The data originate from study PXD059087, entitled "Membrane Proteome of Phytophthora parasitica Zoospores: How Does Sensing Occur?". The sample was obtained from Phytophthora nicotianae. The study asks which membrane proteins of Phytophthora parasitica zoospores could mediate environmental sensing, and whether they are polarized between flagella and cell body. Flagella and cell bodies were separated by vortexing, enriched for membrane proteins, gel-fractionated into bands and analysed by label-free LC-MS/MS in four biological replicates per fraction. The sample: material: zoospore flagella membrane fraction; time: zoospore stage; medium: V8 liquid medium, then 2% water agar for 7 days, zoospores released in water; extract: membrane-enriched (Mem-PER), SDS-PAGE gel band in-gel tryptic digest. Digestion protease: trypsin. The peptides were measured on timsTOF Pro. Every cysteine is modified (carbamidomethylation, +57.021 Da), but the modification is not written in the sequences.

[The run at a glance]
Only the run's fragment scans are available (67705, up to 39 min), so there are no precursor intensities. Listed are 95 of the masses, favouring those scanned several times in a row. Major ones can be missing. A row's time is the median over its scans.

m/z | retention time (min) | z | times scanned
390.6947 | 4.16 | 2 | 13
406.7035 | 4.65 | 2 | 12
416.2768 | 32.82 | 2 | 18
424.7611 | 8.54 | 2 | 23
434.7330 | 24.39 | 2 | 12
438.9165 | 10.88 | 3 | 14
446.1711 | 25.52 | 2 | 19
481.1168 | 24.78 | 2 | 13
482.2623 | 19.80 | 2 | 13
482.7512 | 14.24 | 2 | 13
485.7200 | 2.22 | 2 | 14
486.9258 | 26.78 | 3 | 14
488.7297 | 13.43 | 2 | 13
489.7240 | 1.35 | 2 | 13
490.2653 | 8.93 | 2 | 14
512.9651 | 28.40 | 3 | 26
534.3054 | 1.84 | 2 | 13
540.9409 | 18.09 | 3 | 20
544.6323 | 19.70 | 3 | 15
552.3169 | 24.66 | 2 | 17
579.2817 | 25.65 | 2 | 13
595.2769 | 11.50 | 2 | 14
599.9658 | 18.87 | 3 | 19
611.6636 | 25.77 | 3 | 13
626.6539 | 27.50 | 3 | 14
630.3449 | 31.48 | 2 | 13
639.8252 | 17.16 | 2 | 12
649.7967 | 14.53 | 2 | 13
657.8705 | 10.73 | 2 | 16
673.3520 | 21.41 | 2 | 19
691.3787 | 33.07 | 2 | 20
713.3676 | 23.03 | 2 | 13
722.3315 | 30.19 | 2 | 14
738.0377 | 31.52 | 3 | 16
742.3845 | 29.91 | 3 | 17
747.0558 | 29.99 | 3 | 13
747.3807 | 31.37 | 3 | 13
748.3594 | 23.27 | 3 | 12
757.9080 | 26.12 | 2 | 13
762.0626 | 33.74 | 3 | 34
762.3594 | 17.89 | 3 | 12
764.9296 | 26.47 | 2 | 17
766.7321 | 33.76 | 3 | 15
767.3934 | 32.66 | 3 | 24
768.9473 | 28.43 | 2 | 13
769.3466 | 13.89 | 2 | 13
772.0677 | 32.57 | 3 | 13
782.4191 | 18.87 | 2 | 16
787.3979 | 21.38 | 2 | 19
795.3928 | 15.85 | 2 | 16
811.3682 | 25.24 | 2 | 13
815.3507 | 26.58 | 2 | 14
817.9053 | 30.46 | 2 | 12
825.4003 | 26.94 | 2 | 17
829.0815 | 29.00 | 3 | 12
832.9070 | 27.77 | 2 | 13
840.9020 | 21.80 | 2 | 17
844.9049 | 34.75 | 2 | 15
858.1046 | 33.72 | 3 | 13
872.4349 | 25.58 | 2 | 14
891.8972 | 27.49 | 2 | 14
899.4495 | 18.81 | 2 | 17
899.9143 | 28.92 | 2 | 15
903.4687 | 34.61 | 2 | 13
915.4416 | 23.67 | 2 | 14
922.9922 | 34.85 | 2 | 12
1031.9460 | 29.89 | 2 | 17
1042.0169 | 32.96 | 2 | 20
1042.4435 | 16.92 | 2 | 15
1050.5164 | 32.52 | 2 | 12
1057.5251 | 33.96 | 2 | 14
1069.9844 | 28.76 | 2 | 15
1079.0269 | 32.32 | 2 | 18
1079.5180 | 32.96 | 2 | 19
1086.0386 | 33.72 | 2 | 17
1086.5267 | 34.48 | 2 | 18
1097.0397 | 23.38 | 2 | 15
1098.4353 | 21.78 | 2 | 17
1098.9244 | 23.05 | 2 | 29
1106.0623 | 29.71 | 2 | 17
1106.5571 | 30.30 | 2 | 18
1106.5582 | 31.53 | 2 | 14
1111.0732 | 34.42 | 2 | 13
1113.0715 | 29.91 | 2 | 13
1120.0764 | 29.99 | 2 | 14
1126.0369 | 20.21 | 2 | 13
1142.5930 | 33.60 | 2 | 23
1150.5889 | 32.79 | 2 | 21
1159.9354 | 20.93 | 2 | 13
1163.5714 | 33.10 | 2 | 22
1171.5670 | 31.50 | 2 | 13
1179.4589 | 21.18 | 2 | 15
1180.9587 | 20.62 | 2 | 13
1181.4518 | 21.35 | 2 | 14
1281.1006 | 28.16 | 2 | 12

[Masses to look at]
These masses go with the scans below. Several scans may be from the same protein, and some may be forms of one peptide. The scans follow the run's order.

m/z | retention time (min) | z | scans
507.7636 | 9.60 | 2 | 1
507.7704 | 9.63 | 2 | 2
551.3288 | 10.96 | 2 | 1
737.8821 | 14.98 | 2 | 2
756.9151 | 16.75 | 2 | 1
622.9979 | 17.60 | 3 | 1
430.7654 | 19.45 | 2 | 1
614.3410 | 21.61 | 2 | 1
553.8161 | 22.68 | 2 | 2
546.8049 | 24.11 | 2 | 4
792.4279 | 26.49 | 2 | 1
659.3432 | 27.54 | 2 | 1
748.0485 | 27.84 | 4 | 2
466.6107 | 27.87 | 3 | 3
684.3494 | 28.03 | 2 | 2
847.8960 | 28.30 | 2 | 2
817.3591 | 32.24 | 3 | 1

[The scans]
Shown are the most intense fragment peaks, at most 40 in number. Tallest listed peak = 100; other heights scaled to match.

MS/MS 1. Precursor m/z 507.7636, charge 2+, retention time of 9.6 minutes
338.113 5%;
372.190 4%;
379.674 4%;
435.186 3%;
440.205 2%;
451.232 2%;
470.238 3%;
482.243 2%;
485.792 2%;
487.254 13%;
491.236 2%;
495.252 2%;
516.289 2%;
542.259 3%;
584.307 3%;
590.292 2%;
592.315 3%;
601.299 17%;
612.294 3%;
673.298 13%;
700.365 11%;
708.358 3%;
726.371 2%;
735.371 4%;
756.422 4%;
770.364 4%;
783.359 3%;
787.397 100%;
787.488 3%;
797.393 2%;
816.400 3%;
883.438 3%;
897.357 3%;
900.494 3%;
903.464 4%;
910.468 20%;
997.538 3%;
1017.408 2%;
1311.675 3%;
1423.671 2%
ID: NLSVNPENK
Confidence in the match: 99%
Source protein: Vacuolar protein 8 (L914_20923, W2HSU1)
Ions assigned: 487.254 y4, 601.299 y5, 700.365 y6, 787.397 y7, 900.494 y8, 372.190 y3-H2O, 770.364 y7-NH3

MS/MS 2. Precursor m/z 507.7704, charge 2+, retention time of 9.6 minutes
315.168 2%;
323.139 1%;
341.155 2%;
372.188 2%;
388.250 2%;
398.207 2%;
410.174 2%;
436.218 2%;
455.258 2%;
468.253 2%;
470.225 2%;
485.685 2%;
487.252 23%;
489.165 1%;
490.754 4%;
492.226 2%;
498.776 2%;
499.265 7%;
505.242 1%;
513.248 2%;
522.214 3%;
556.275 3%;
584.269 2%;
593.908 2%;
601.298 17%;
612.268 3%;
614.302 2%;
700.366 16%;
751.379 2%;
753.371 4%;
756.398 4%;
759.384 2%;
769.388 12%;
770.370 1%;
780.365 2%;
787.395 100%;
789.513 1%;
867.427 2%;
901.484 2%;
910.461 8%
Same precursor as scan 1 and at about the same time. The peaks in common include scan 1's y4, y5, y6 and y7.
ID: NLSVNPENK
Confidence in the match: 99%
Source protein: Vacuolar protein 8 (L914_20923, W2HSU1)
Ions assigned: 487.252 y4, 601.298 y5, 700.366 y6, 787.395 y7, 315.168 b3, 372.188 y3-H2O, 470.225 y4-NH3, 584.269 y5-NH3, 769.388 y7-H2O, 770.370 y7-NH3, 398.207 int SVNP

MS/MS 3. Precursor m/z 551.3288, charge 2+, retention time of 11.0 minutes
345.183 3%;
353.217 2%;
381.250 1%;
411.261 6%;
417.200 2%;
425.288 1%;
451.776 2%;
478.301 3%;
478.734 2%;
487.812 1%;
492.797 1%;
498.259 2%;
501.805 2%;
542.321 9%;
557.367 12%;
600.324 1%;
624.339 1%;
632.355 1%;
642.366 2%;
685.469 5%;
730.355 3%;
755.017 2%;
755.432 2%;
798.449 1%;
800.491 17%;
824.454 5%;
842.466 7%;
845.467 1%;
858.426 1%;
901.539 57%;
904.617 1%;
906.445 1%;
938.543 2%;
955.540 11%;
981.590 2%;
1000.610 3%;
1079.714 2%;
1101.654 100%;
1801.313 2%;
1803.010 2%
ID: TVTDKPSLIK
Confidence in the match: 99%
Source protein: Transketolase (L916_00996, W2JT15)
Ions assigned: 557.367 y5, 685.469 y6, 800.491 y7, 901.539 y8, 1000.610 y9, 417.200 b4, 842.466 b8, 624.339 b6-H2O, 824.454 b8-H2O, 542.321 precursor-H2O++, 1101.654 precursor, 411.261 int PSLI

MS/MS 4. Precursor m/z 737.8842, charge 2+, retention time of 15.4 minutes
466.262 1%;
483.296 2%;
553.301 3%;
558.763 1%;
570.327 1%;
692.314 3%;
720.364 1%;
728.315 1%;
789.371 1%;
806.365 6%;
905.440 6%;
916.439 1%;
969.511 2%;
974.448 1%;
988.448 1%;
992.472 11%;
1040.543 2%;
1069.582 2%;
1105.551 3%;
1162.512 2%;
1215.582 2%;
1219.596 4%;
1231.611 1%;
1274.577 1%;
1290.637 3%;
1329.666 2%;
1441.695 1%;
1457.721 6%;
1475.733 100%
ID: ALANLSVNSENQSK
Confidence in the match: 99%
Source protein: Vacuolar protein 8 (L914_20923, W2HSU1)
Ions assigned: 692.314 y6, 806.365 y7, 905.440 y8, 992.472 y9, 1105.551 y10, 1219.596 y11, 1290.637 y12, 483.296 b5, 570.327 b6, 974.448 y9-H2O, 466.262 b5-NH3, 553.301 b6-NH3

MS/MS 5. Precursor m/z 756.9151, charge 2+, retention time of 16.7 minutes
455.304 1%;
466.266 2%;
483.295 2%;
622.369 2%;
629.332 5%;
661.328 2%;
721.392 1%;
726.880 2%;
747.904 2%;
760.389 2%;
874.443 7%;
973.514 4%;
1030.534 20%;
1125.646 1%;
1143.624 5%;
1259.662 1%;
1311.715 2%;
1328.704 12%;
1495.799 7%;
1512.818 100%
ID: ALANLGVNVDNKER
Confidence in the match: 99%
Source protein: Vacuolar protein 8 (L914_20923, W2HSU1)
Ions assigned: 661.328 y5, 760.389 y6, 874.443 y7, 973.514 y8, 1030.534 y9, 1143.624 y10, 629.332 y11++, 1328.704 y12, 721.392 y13++, 483.295 b5, 466.266 b5-NH3, 622.369 b7-NH3, 747.904 precursor-H2O++, 1512.818 precursor

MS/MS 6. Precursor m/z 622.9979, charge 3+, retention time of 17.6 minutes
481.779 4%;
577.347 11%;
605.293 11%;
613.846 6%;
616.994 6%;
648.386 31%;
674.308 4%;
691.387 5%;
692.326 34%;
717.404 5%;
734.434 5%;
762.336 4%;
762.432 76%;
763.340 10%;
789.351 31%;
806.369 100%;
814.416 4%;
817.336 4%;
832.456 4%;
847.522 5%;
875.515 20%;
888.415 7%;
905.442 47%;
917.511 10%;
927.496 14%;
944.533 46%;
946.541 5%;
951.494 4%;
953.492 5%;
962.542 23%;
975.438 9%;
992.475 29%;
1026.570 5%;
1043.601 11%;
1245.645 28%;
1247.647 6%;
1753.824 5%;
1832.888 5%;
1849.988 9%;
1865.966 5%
Relative to scan 4, the neutral mass is about 392.22 Da heavier. The peaks in common include that scan's y6, y7, y8 and y9. Moved by the same mass: scan 4's b5 to 875.515 (b9 here), b6 to 962.542 (b10 here).
ID: LAAHALANLSVNSENQSK
Confidence in the match: 90%
Source protein: Vacuolar protein 8 (L914_20923, W2HSU1)
Ions assigned: 605.293 y5, 692.326 y6, 806.369 y7, 905.442 y8, 992.475 y9, 577.347 b6, 648.386 b7, 762.432 b8, 875.515 b9, 962.542 b10, 481.779 b10++, 674.308 y6-H2O, 789.351 y7-NH3, 888.415 y8-NH3, 975.438 y9-NH3, 944.533 b10-H2O, 1043.601 b11-H2O, 734.434 a8, 847.522 a9, 616.994 precursor-H2O+++

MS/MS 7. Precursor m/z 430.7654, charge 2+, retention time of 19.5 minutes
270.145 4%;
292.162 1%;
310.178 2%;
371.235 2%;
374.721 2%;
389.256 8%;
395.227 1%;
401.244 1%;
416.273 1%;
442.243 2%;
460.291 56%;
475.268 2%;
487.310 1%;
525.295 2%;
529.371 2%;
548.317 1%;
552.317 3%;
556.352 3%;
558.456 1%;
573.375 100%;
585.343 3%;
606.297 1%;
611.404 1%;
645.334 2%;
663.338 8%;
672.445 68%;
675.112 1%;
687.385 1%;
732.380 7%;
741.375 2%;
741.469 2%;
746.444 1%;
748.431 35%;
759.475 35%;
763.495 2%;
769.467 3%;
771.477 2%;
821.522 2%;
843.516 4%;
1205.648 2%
ID: TSVLALTR
Confidence in the match: 99%
Source protein: Transketolase (L916_00996, W2JT15)
Ions assigned: 389.256 y3, 460.291 y4, 573.375 y5, 672.445 y6, 759.475 y7, 401.244 b4, 556.352 y5-NH3, 741.469 y7-H2O, 371.235 y7-H2O++, 270.145 b3-H2O

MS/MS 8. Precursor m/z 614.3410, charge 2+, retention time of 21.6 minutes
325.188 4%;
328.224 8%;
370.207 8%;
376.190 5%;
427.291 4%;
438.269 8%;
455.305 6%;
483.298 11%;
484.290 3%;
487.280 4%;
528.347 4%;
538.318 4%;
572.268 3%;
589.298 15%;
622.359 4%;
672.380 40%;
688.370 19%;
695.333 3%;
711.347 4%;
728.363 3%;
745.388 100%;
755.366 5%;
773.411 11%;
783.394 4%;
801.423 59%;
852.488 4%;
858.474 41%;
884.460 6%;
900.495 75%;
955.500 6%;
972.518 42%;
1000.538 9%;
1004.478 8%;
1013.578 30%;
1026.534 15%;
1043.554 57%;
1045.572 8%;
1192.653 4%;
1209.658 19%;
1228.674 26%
Compared with scan 5, the neutral mass is about 285.15 Da lighter. The peaks in common include scan 5's b5. Moved by the same mass: scan 5's y5 to 376.190 (y3 here), y7 to 589.298 (y5 here), y8 to 688.370 (y6 here), y9 to 745.388 (y7 here), y10 to 858.474 (y8 here).
ID: ALANLGVNVDNK
Confidence in the match: 99%
Source protein: Vacuolar protein 8 (L914_20923, W2HSU1)
Ions assigned: 376.190 y3, 589.298 y5, 688.370 y6, 745.388 y7, 858.474 y8, 972.518 y9, 1043.554 y10, 370.207 b4, 483.298 b5, 852.488 b9, 572.268 y5-NH3, 728.363 y7-NH3, 955.500 y9-NH3, 1026.534 y10-NH3, 622.359 b7-NH3
Apparently also in the isolation window: TLIVEGQAQLR, 2+, precursor 614.36. Ions: 328.224 b3, 427.291 b4, 672.380 y6, 801.423 y7, 900.495 y8, 1013.578 y9

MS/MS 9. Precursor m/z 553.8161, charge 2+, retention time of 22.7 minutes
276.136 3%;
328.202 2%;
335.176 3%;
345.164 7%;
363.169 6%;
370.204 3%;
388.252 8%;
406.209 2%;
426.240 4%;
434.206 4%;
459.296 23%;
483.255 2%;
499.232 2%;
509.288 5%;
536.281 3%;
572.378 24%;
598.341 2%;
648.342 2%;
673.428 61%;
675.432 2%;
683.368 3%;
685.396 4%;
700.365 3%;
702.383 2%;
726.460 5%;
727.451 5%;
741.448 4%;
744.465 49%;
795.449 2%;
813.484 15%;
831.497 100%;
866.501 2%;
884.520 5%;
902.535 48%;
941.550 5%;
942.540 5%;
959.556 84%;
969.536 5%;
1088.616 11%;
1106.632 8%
ID: FGASATIAQLK
Confidence in the match: 99%
Source protein: Transketolase (L916_00996, W2JT15)
Ions assigned: 459.296 y4, 572.378 y5, 673.428 y6, 744.465 y7, 831.497 y8, 902.535 y9, 959.556 y10, 276.136 b3, 363.169 b4, 434.206 b5, 648.342 b7, 726.460 y7-H2O, 813.484 y8-H2O, 884.520 y9-H2O, 941.550 y10-H2O, 335.176 a4, 406.209 a5, 1106.632 precursor

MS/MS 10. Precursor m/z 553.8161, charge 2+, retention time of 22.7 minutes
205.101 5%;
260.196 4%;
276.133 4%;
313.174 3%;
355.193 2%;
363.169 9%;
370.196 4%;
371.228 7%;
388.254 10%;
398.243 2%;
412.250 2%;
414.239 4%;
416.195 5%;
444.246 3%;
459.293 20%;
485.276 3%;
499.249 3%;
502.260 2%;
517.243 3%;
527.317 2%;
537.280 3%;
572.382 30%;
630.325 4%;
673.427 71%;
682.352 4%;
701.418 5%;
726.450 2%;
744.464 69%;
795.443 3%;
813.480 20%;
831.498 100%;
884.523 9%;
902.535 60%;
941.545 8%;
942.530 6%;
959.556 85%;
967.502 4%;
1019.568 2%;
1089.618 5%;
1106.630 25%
Same precursor as scan 9 and at about the same time. Recurring here: scan 9's b4, y4, y5, y6, y7, y8, y9 and y10.
ID: FGASATIAQLK
Confidence in the match: 99%
Source protein: Transketolase (L916_00996, W2JT15)
Ions assigned: 260.196 y2, 388.254 y3, 459.293 y4, 572.382 y5, 673.427 y6, 744.464 y7, 831.498 y8, 902.535 y9, 959.556 y10, 205.101 b2, 276.133 b3, 363.169 b4, 371.228 y3-NH3, 726.450 y7-H2O, 813.480 y8-H2O, 884.523 y9-H2O, 941.545 y10-H2O, 942.530 y10-NH3, 416.195 b5-H2O, 517.243 b6-H2O, 630.325 b7-H2O, 1106.630 precursor, 414.239 int TIAQ

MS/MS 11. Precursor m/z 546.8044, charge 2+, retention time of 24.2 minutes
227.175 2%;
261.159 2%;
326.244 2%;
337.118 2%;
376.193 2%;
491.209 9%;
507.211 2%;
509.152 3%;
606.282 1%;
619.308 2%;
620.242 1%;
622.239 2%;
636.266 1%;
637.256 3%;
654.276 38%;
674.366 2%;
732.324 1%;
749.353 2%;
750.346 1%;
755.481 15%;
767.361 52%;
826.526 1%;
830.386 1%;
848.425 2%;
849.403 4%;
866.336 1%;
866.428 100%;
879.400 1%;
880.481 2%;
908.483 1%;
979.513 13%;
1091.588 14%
ID: LIVLYDDNK
Confidence in the match: 99%
Source protein: Transketolase (L916_00996, W2JT15)
Ions assigned: 261.159 y2, 491.209 y4, 654.276 y5, 767.361 y6, 866.428 y7, 979.513 y8, 227.175 b2, 326.244 b3, 636.266 y5-H2O, 637.256 y5-NH3, 749.353 y6-H2O, 848.425 y7-H2O, 849.403 y7-NH3, 507.211 int LYDD

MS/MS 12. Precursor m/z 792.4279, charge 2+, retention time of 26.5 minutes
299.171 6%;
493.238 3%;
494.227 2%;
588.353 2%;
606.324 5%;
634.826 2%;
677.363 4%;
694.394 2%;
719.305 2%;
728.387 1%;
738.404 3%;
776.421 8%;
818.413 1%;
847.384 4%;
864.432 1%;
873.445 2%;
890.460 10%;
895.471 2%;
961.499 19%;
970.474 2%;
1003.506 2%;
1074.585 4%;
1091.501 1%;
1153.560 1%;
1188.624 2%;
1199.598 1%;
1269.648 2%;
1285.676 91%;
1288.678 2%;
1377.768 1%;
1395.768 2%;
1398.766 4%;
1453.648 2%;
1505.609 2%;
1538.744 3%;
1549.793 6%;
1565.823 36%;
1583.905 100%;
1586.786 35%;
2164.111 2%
ID: QGLPNLANSTAEAVAK
Confidence in the match: 99%
Source protein: Transketolase (L916_00996, W2JT15)
Ions assigned: 776.421 y8, 890.460 y9, 961.499 y10, 1074.585 y11, 1188.624 y12, 1285.676 y13, 1398.766 y14, 728.387 y15++, 299.171 b3, 694.394 b7, 895.471 b9, 873.445 y9-NH3, 634.826 y13-NH3++, 493.238 b5-NH3, 606.324 b6-NH3, 677.363 b7-NH3

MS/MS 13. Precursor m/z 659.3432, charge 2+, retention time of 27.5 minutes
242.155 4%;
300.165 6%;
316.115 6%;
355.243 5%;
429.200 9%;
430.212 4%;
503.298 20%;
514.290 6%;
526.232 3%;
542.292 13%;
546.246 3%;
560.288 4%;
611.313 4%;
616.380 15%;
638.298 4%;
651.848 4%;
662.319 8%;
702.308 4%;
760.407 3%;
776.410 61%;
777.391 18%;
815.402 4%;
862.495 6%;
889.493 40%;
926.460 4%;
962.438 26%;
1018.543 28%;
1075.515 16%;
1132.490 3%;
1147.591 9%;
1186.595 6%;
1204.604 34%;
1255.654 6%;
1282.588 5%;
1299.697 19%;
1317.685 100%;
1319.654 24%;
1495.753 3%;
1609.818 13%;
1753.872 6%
ID: IGEELCINTIR
Confidence in the match: 99%
Source protein: Transketolase (L916_00996, W2JT15)
Ions assigned: 503.298 y4, 616.380 y5, 776.410 y6, 889.493 y7, 1018.543 y8, 1147.591 y9, 1204.604 y10, 429.200 b4, 542.292 b5, 702.308 b6, 815.402 b7, 1186.595 y10-H2O, 514.290 a5, 1317.685 precursor, 316.115 int GEE

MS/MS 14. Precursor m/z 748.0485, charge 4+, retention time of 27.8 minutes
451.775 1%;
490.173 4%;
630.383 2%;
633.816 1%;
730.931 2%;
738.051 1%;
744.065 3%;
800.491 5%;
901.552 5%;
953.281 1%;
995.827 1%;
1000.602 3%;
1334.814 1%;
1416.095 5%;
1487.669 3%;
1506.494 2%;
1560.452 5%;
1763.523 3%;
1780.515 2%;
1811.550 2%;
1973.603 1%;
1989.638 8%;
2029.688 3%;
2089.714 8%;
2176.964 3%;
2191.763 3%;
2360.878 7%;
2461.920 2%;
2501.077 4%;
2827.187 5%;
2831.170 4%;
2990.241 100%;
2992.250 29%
ID: no peptide assigned

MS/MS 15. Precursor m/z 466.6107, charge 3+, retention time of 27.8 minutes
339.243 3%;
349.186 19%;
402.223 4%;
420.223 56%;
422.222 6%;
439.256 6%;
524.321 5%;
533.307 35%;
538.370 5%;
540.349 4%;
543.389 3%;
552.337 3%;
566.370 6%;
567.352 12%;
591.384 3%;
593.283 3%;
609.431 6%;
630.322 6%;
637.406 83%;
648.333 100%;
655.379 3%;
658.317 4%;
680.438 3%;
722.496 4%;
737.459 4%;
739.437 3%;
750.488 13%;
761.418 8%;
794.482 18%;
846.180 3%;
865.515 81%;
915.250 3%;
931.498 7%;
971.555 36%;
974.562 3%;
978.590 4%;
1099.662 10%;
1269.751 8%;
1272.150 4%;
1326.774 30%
ID: AGGIKPLIDLASSR
Confidence in the match: 99%
Source protein: Vacuolar protein 8 (L914_20923, W2HSU1)
Ions assigned: 349.186 y3, 420.223 y4, 533.307 y5, 648.333 y6, 761.418 y7, 971.555 y9, 1099.662 y10, 1269.751 y12, 1326.774 y13, 524.321 b6, 637.406 b7, 750.488 b8, 865.515 b9, 978.590 b10, 630.322 y6-H2O, 655.379 y13-NH3++, 722.496 a8, 339.243 int IKP, 439.256 int PLID, 552.337 int PLIDL

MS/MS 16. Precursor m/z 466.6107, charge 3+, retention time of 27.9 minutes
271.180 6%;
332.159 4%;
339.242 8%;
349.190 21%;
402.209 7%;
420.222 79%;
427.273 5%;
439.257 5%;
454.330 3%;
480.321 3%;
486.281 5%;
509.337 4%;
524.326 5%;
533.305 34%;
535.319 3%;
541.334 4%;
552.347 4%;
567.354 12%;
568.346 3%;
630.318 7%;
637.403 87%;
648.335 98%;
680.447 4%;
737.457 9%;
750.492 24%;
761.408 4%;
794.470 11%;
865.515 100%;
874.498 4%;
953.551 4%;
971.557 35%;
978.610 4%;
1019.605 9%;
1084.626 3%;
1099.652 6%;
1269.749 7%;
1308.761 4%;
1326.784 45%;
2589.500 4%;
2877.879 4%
Same precursor as scan 15 and at about the same time. Shared peaks include scan 15's y4, y5, y6, y7, y9, y10, y12 and y13.
ID: AGGIKPLIDLASSR
Confidence in the match: 99%
Source protein: Vacuolar protein 8 (L914_20923, W2HSU1)
Ions assigned: 420.222 y4, 533.305 y5, 648.335 y6, 761.408 y7, 874.498 y8, 971.557 y9, 486.281 y9++, 1099.652 y10, 1269.749 y12, 1326.784 y13, 427.273 b5, 524.326 b6, 637.403 b7, 750.492 b8, 865.515 b9, 978.610 b10, 332.159 y3-NH3, 402.209 y4-H2O, 630.318 y6-H2O, 953.551 y9-H2O, 1308.761 y13-H2O, 339.242 int IKP, 439.257 int PLID

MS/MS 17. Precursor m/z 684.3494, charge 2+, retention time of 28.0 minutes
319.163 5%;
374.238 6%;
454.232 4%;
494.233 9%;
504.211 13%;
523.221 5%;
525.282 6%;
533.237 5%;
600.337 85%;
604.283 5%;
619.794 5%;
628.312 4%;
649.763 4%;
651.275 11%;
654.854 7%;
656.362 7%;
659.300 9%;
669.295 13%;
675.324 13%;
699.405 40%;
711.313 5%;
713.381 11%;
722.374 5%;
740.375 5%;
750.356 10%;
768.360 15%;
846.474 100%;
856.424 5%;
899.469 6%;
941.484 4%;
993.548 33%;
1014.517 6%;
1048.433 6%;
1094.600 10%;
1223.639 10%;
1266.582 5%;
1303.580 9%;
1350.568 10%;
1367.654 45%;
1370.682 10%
ID: GSETFFVPEQVK
Confidence in the match: 99%
Source protein: Transketolase (L916_00996, W2JT15)
Ions assigned: 374.238 y3, 600.337 y5, 699.405 y6, 846.474 y7, 993.548 y8, 1094.600 y9, 1223.639 y10, 669.295 b6, 768.360 b7, 504.211 b5-H2O, 651.275 b6-H2O, 750.356 b7-H2O, 454.232 int VPEQ

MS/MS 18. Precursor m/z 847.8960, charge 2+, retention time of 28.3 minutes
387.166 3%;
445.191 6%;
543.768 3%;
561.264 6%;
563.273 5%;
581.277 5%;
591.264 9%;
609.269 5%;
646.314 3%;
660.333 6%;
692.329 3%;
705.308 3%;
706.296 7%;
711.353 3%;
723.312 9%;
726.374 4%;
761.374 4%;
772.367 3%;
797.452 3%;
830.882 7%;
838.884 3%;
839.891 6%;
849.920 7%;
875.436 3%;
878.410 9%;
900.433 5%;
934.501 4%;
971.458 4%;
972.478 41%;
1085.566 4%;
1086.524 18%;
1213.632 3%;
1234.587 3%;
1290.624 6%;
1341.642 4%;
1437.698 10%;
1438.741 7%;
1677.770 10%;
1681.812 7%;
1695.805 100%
ID: EQFGFNPNTVADEAR
Confidence in the match: 99%
Source protein: Transketolase (L916_00996, W2JT15)
Ions assigned: 561.264 y5, 660.333 y6, 761.374 y7, 875.436 y8, 972.478 y9, 1086.524 y10, 543.768 y10++, 1290.624 y12, 1437.698 y13, 609.269 b5, 723.312 b6, 387.166 b3-H2O, 591.264 b5-H2O, 705.308 b6-H2O, 706.296 b6-NH3, 581.277 a5, 838.884 precursor-H2O++

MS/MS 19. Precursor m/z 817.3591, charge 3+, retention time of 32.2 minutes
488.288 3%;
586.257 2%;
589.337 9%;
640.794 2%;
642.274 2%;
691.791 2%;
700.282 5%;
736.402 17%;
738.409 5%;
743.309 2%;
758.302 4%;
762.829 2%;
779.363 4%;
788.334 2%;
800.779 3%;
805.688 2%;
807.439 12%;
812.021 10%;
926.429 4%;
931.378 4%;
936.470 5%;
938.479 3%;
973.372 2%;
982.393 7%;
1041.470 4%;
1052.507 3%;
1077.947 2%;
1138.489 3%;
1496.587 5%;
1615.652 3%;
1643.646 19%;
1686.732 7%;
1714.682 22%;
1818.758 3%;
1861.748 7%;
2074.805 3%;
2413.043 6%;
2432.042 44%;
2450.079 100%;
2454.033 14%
ID: GSKDE(me)FTFDENDDEAFTEALR
Confidence in the match: 40%
Could also be: GSKD(me)EFTFDENDDEAFTEALR [25%]; GSK(me)DEFTFDENDDEAFTEALR [25%]
Too few site-determining ions to place the modification firmly.
Source protein: Vacuolar protein 8 (L914_20923, W2HSU1)
Ions assigned, assuming the first: 488.288 y4, 589.337 y5, 736.402 y6, 807.439 y7, 936.470 y8, 640.794 y11++, 762.829 y13++, 779.363 b7, 926.429 b8, 1041.470 b9, 700.282 b12++, 1643.646 b14, 1714.682 b15, 1861.748 b16, 931.378 b16++, 1138.489 b20++, 1496.587 b13-H2O, 2074.805 b18-NH3, 1615.652 a14, 2450.079 precursor

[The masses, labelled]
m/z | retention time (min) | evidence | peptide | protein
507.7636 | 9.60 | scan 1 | NLSVNPENK | Vacuolar protein 8 (W2HSU1)
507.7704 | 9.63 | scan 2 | NLSVNPENK | Vacuolar protein 8 (W2HSU1)
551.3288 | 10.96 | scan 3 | TVTDKPSLIK | Transketolase (W2JT15)
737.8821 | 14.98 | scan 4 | ALANLSVNSENQSK | Vacuolar protein 8 (W2HSU1)
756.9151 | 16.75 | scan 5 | ALANLGVNVDNKER | Vacuolar protein 8 (W2HSU1)
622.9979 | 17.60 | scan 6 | LAAHALANLSVNSENQSK | Vacuolar protein 8 (W2HSU1)
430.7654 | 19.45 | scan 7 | TSVLALTR | Transketolase (W2JT15)
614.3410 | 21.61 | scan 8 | ALANLGVNVDNK | Vacuolar protein 8 (W2HSU1)
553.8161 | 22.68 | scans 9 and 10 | FGASATIAQLK | Transketolase (W2JT15)
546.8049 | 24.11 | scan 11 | LIVLYDDNK | Transketolase (W2JT15)
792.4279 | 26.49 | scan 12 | QGLPNLANSTAEAVAK | Transketolase (W2JT15)
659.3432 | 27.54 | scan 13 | IGEELCINTIR | Transketolase (W2JT15)
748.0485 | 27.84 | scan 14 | unknown | -
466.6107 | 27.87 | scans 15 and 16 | AGGIKPLIDLASSR | Vacuolar protein 8 (W2HSU1)
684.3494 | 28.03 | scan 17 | GSETFFVPEQVK | Transketolase (W2JT15)
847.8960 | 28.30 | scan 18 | EQFGFNPNTVADEAR | Transketolase (W2JT15)
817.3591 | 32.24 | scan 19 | GSKDE(me)FTFDENDDEAFTEALR (site uncertain) | Vacuolar protein 8 (W2HSU1)

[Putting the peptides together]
- Scans 1, 2, 4, 5, 6, 8, 15, 16 and 19: 7 peptides of Vacuolar protein 8 (L914_20923, W2HSU1). These scans cover residues 11-31, 92-109, 137-150, 154-167 and 222-230 of its 270 residues.
- Scans 3, 7, 9, 10, 11, 12, 13, 17 and 18: 8 peptides of Transketolase (L916_00996, W2JT15). These scans cover residues 11-21, 187-195, 243-252, 290-301, 520-543 and 643-668 of its 696 residues.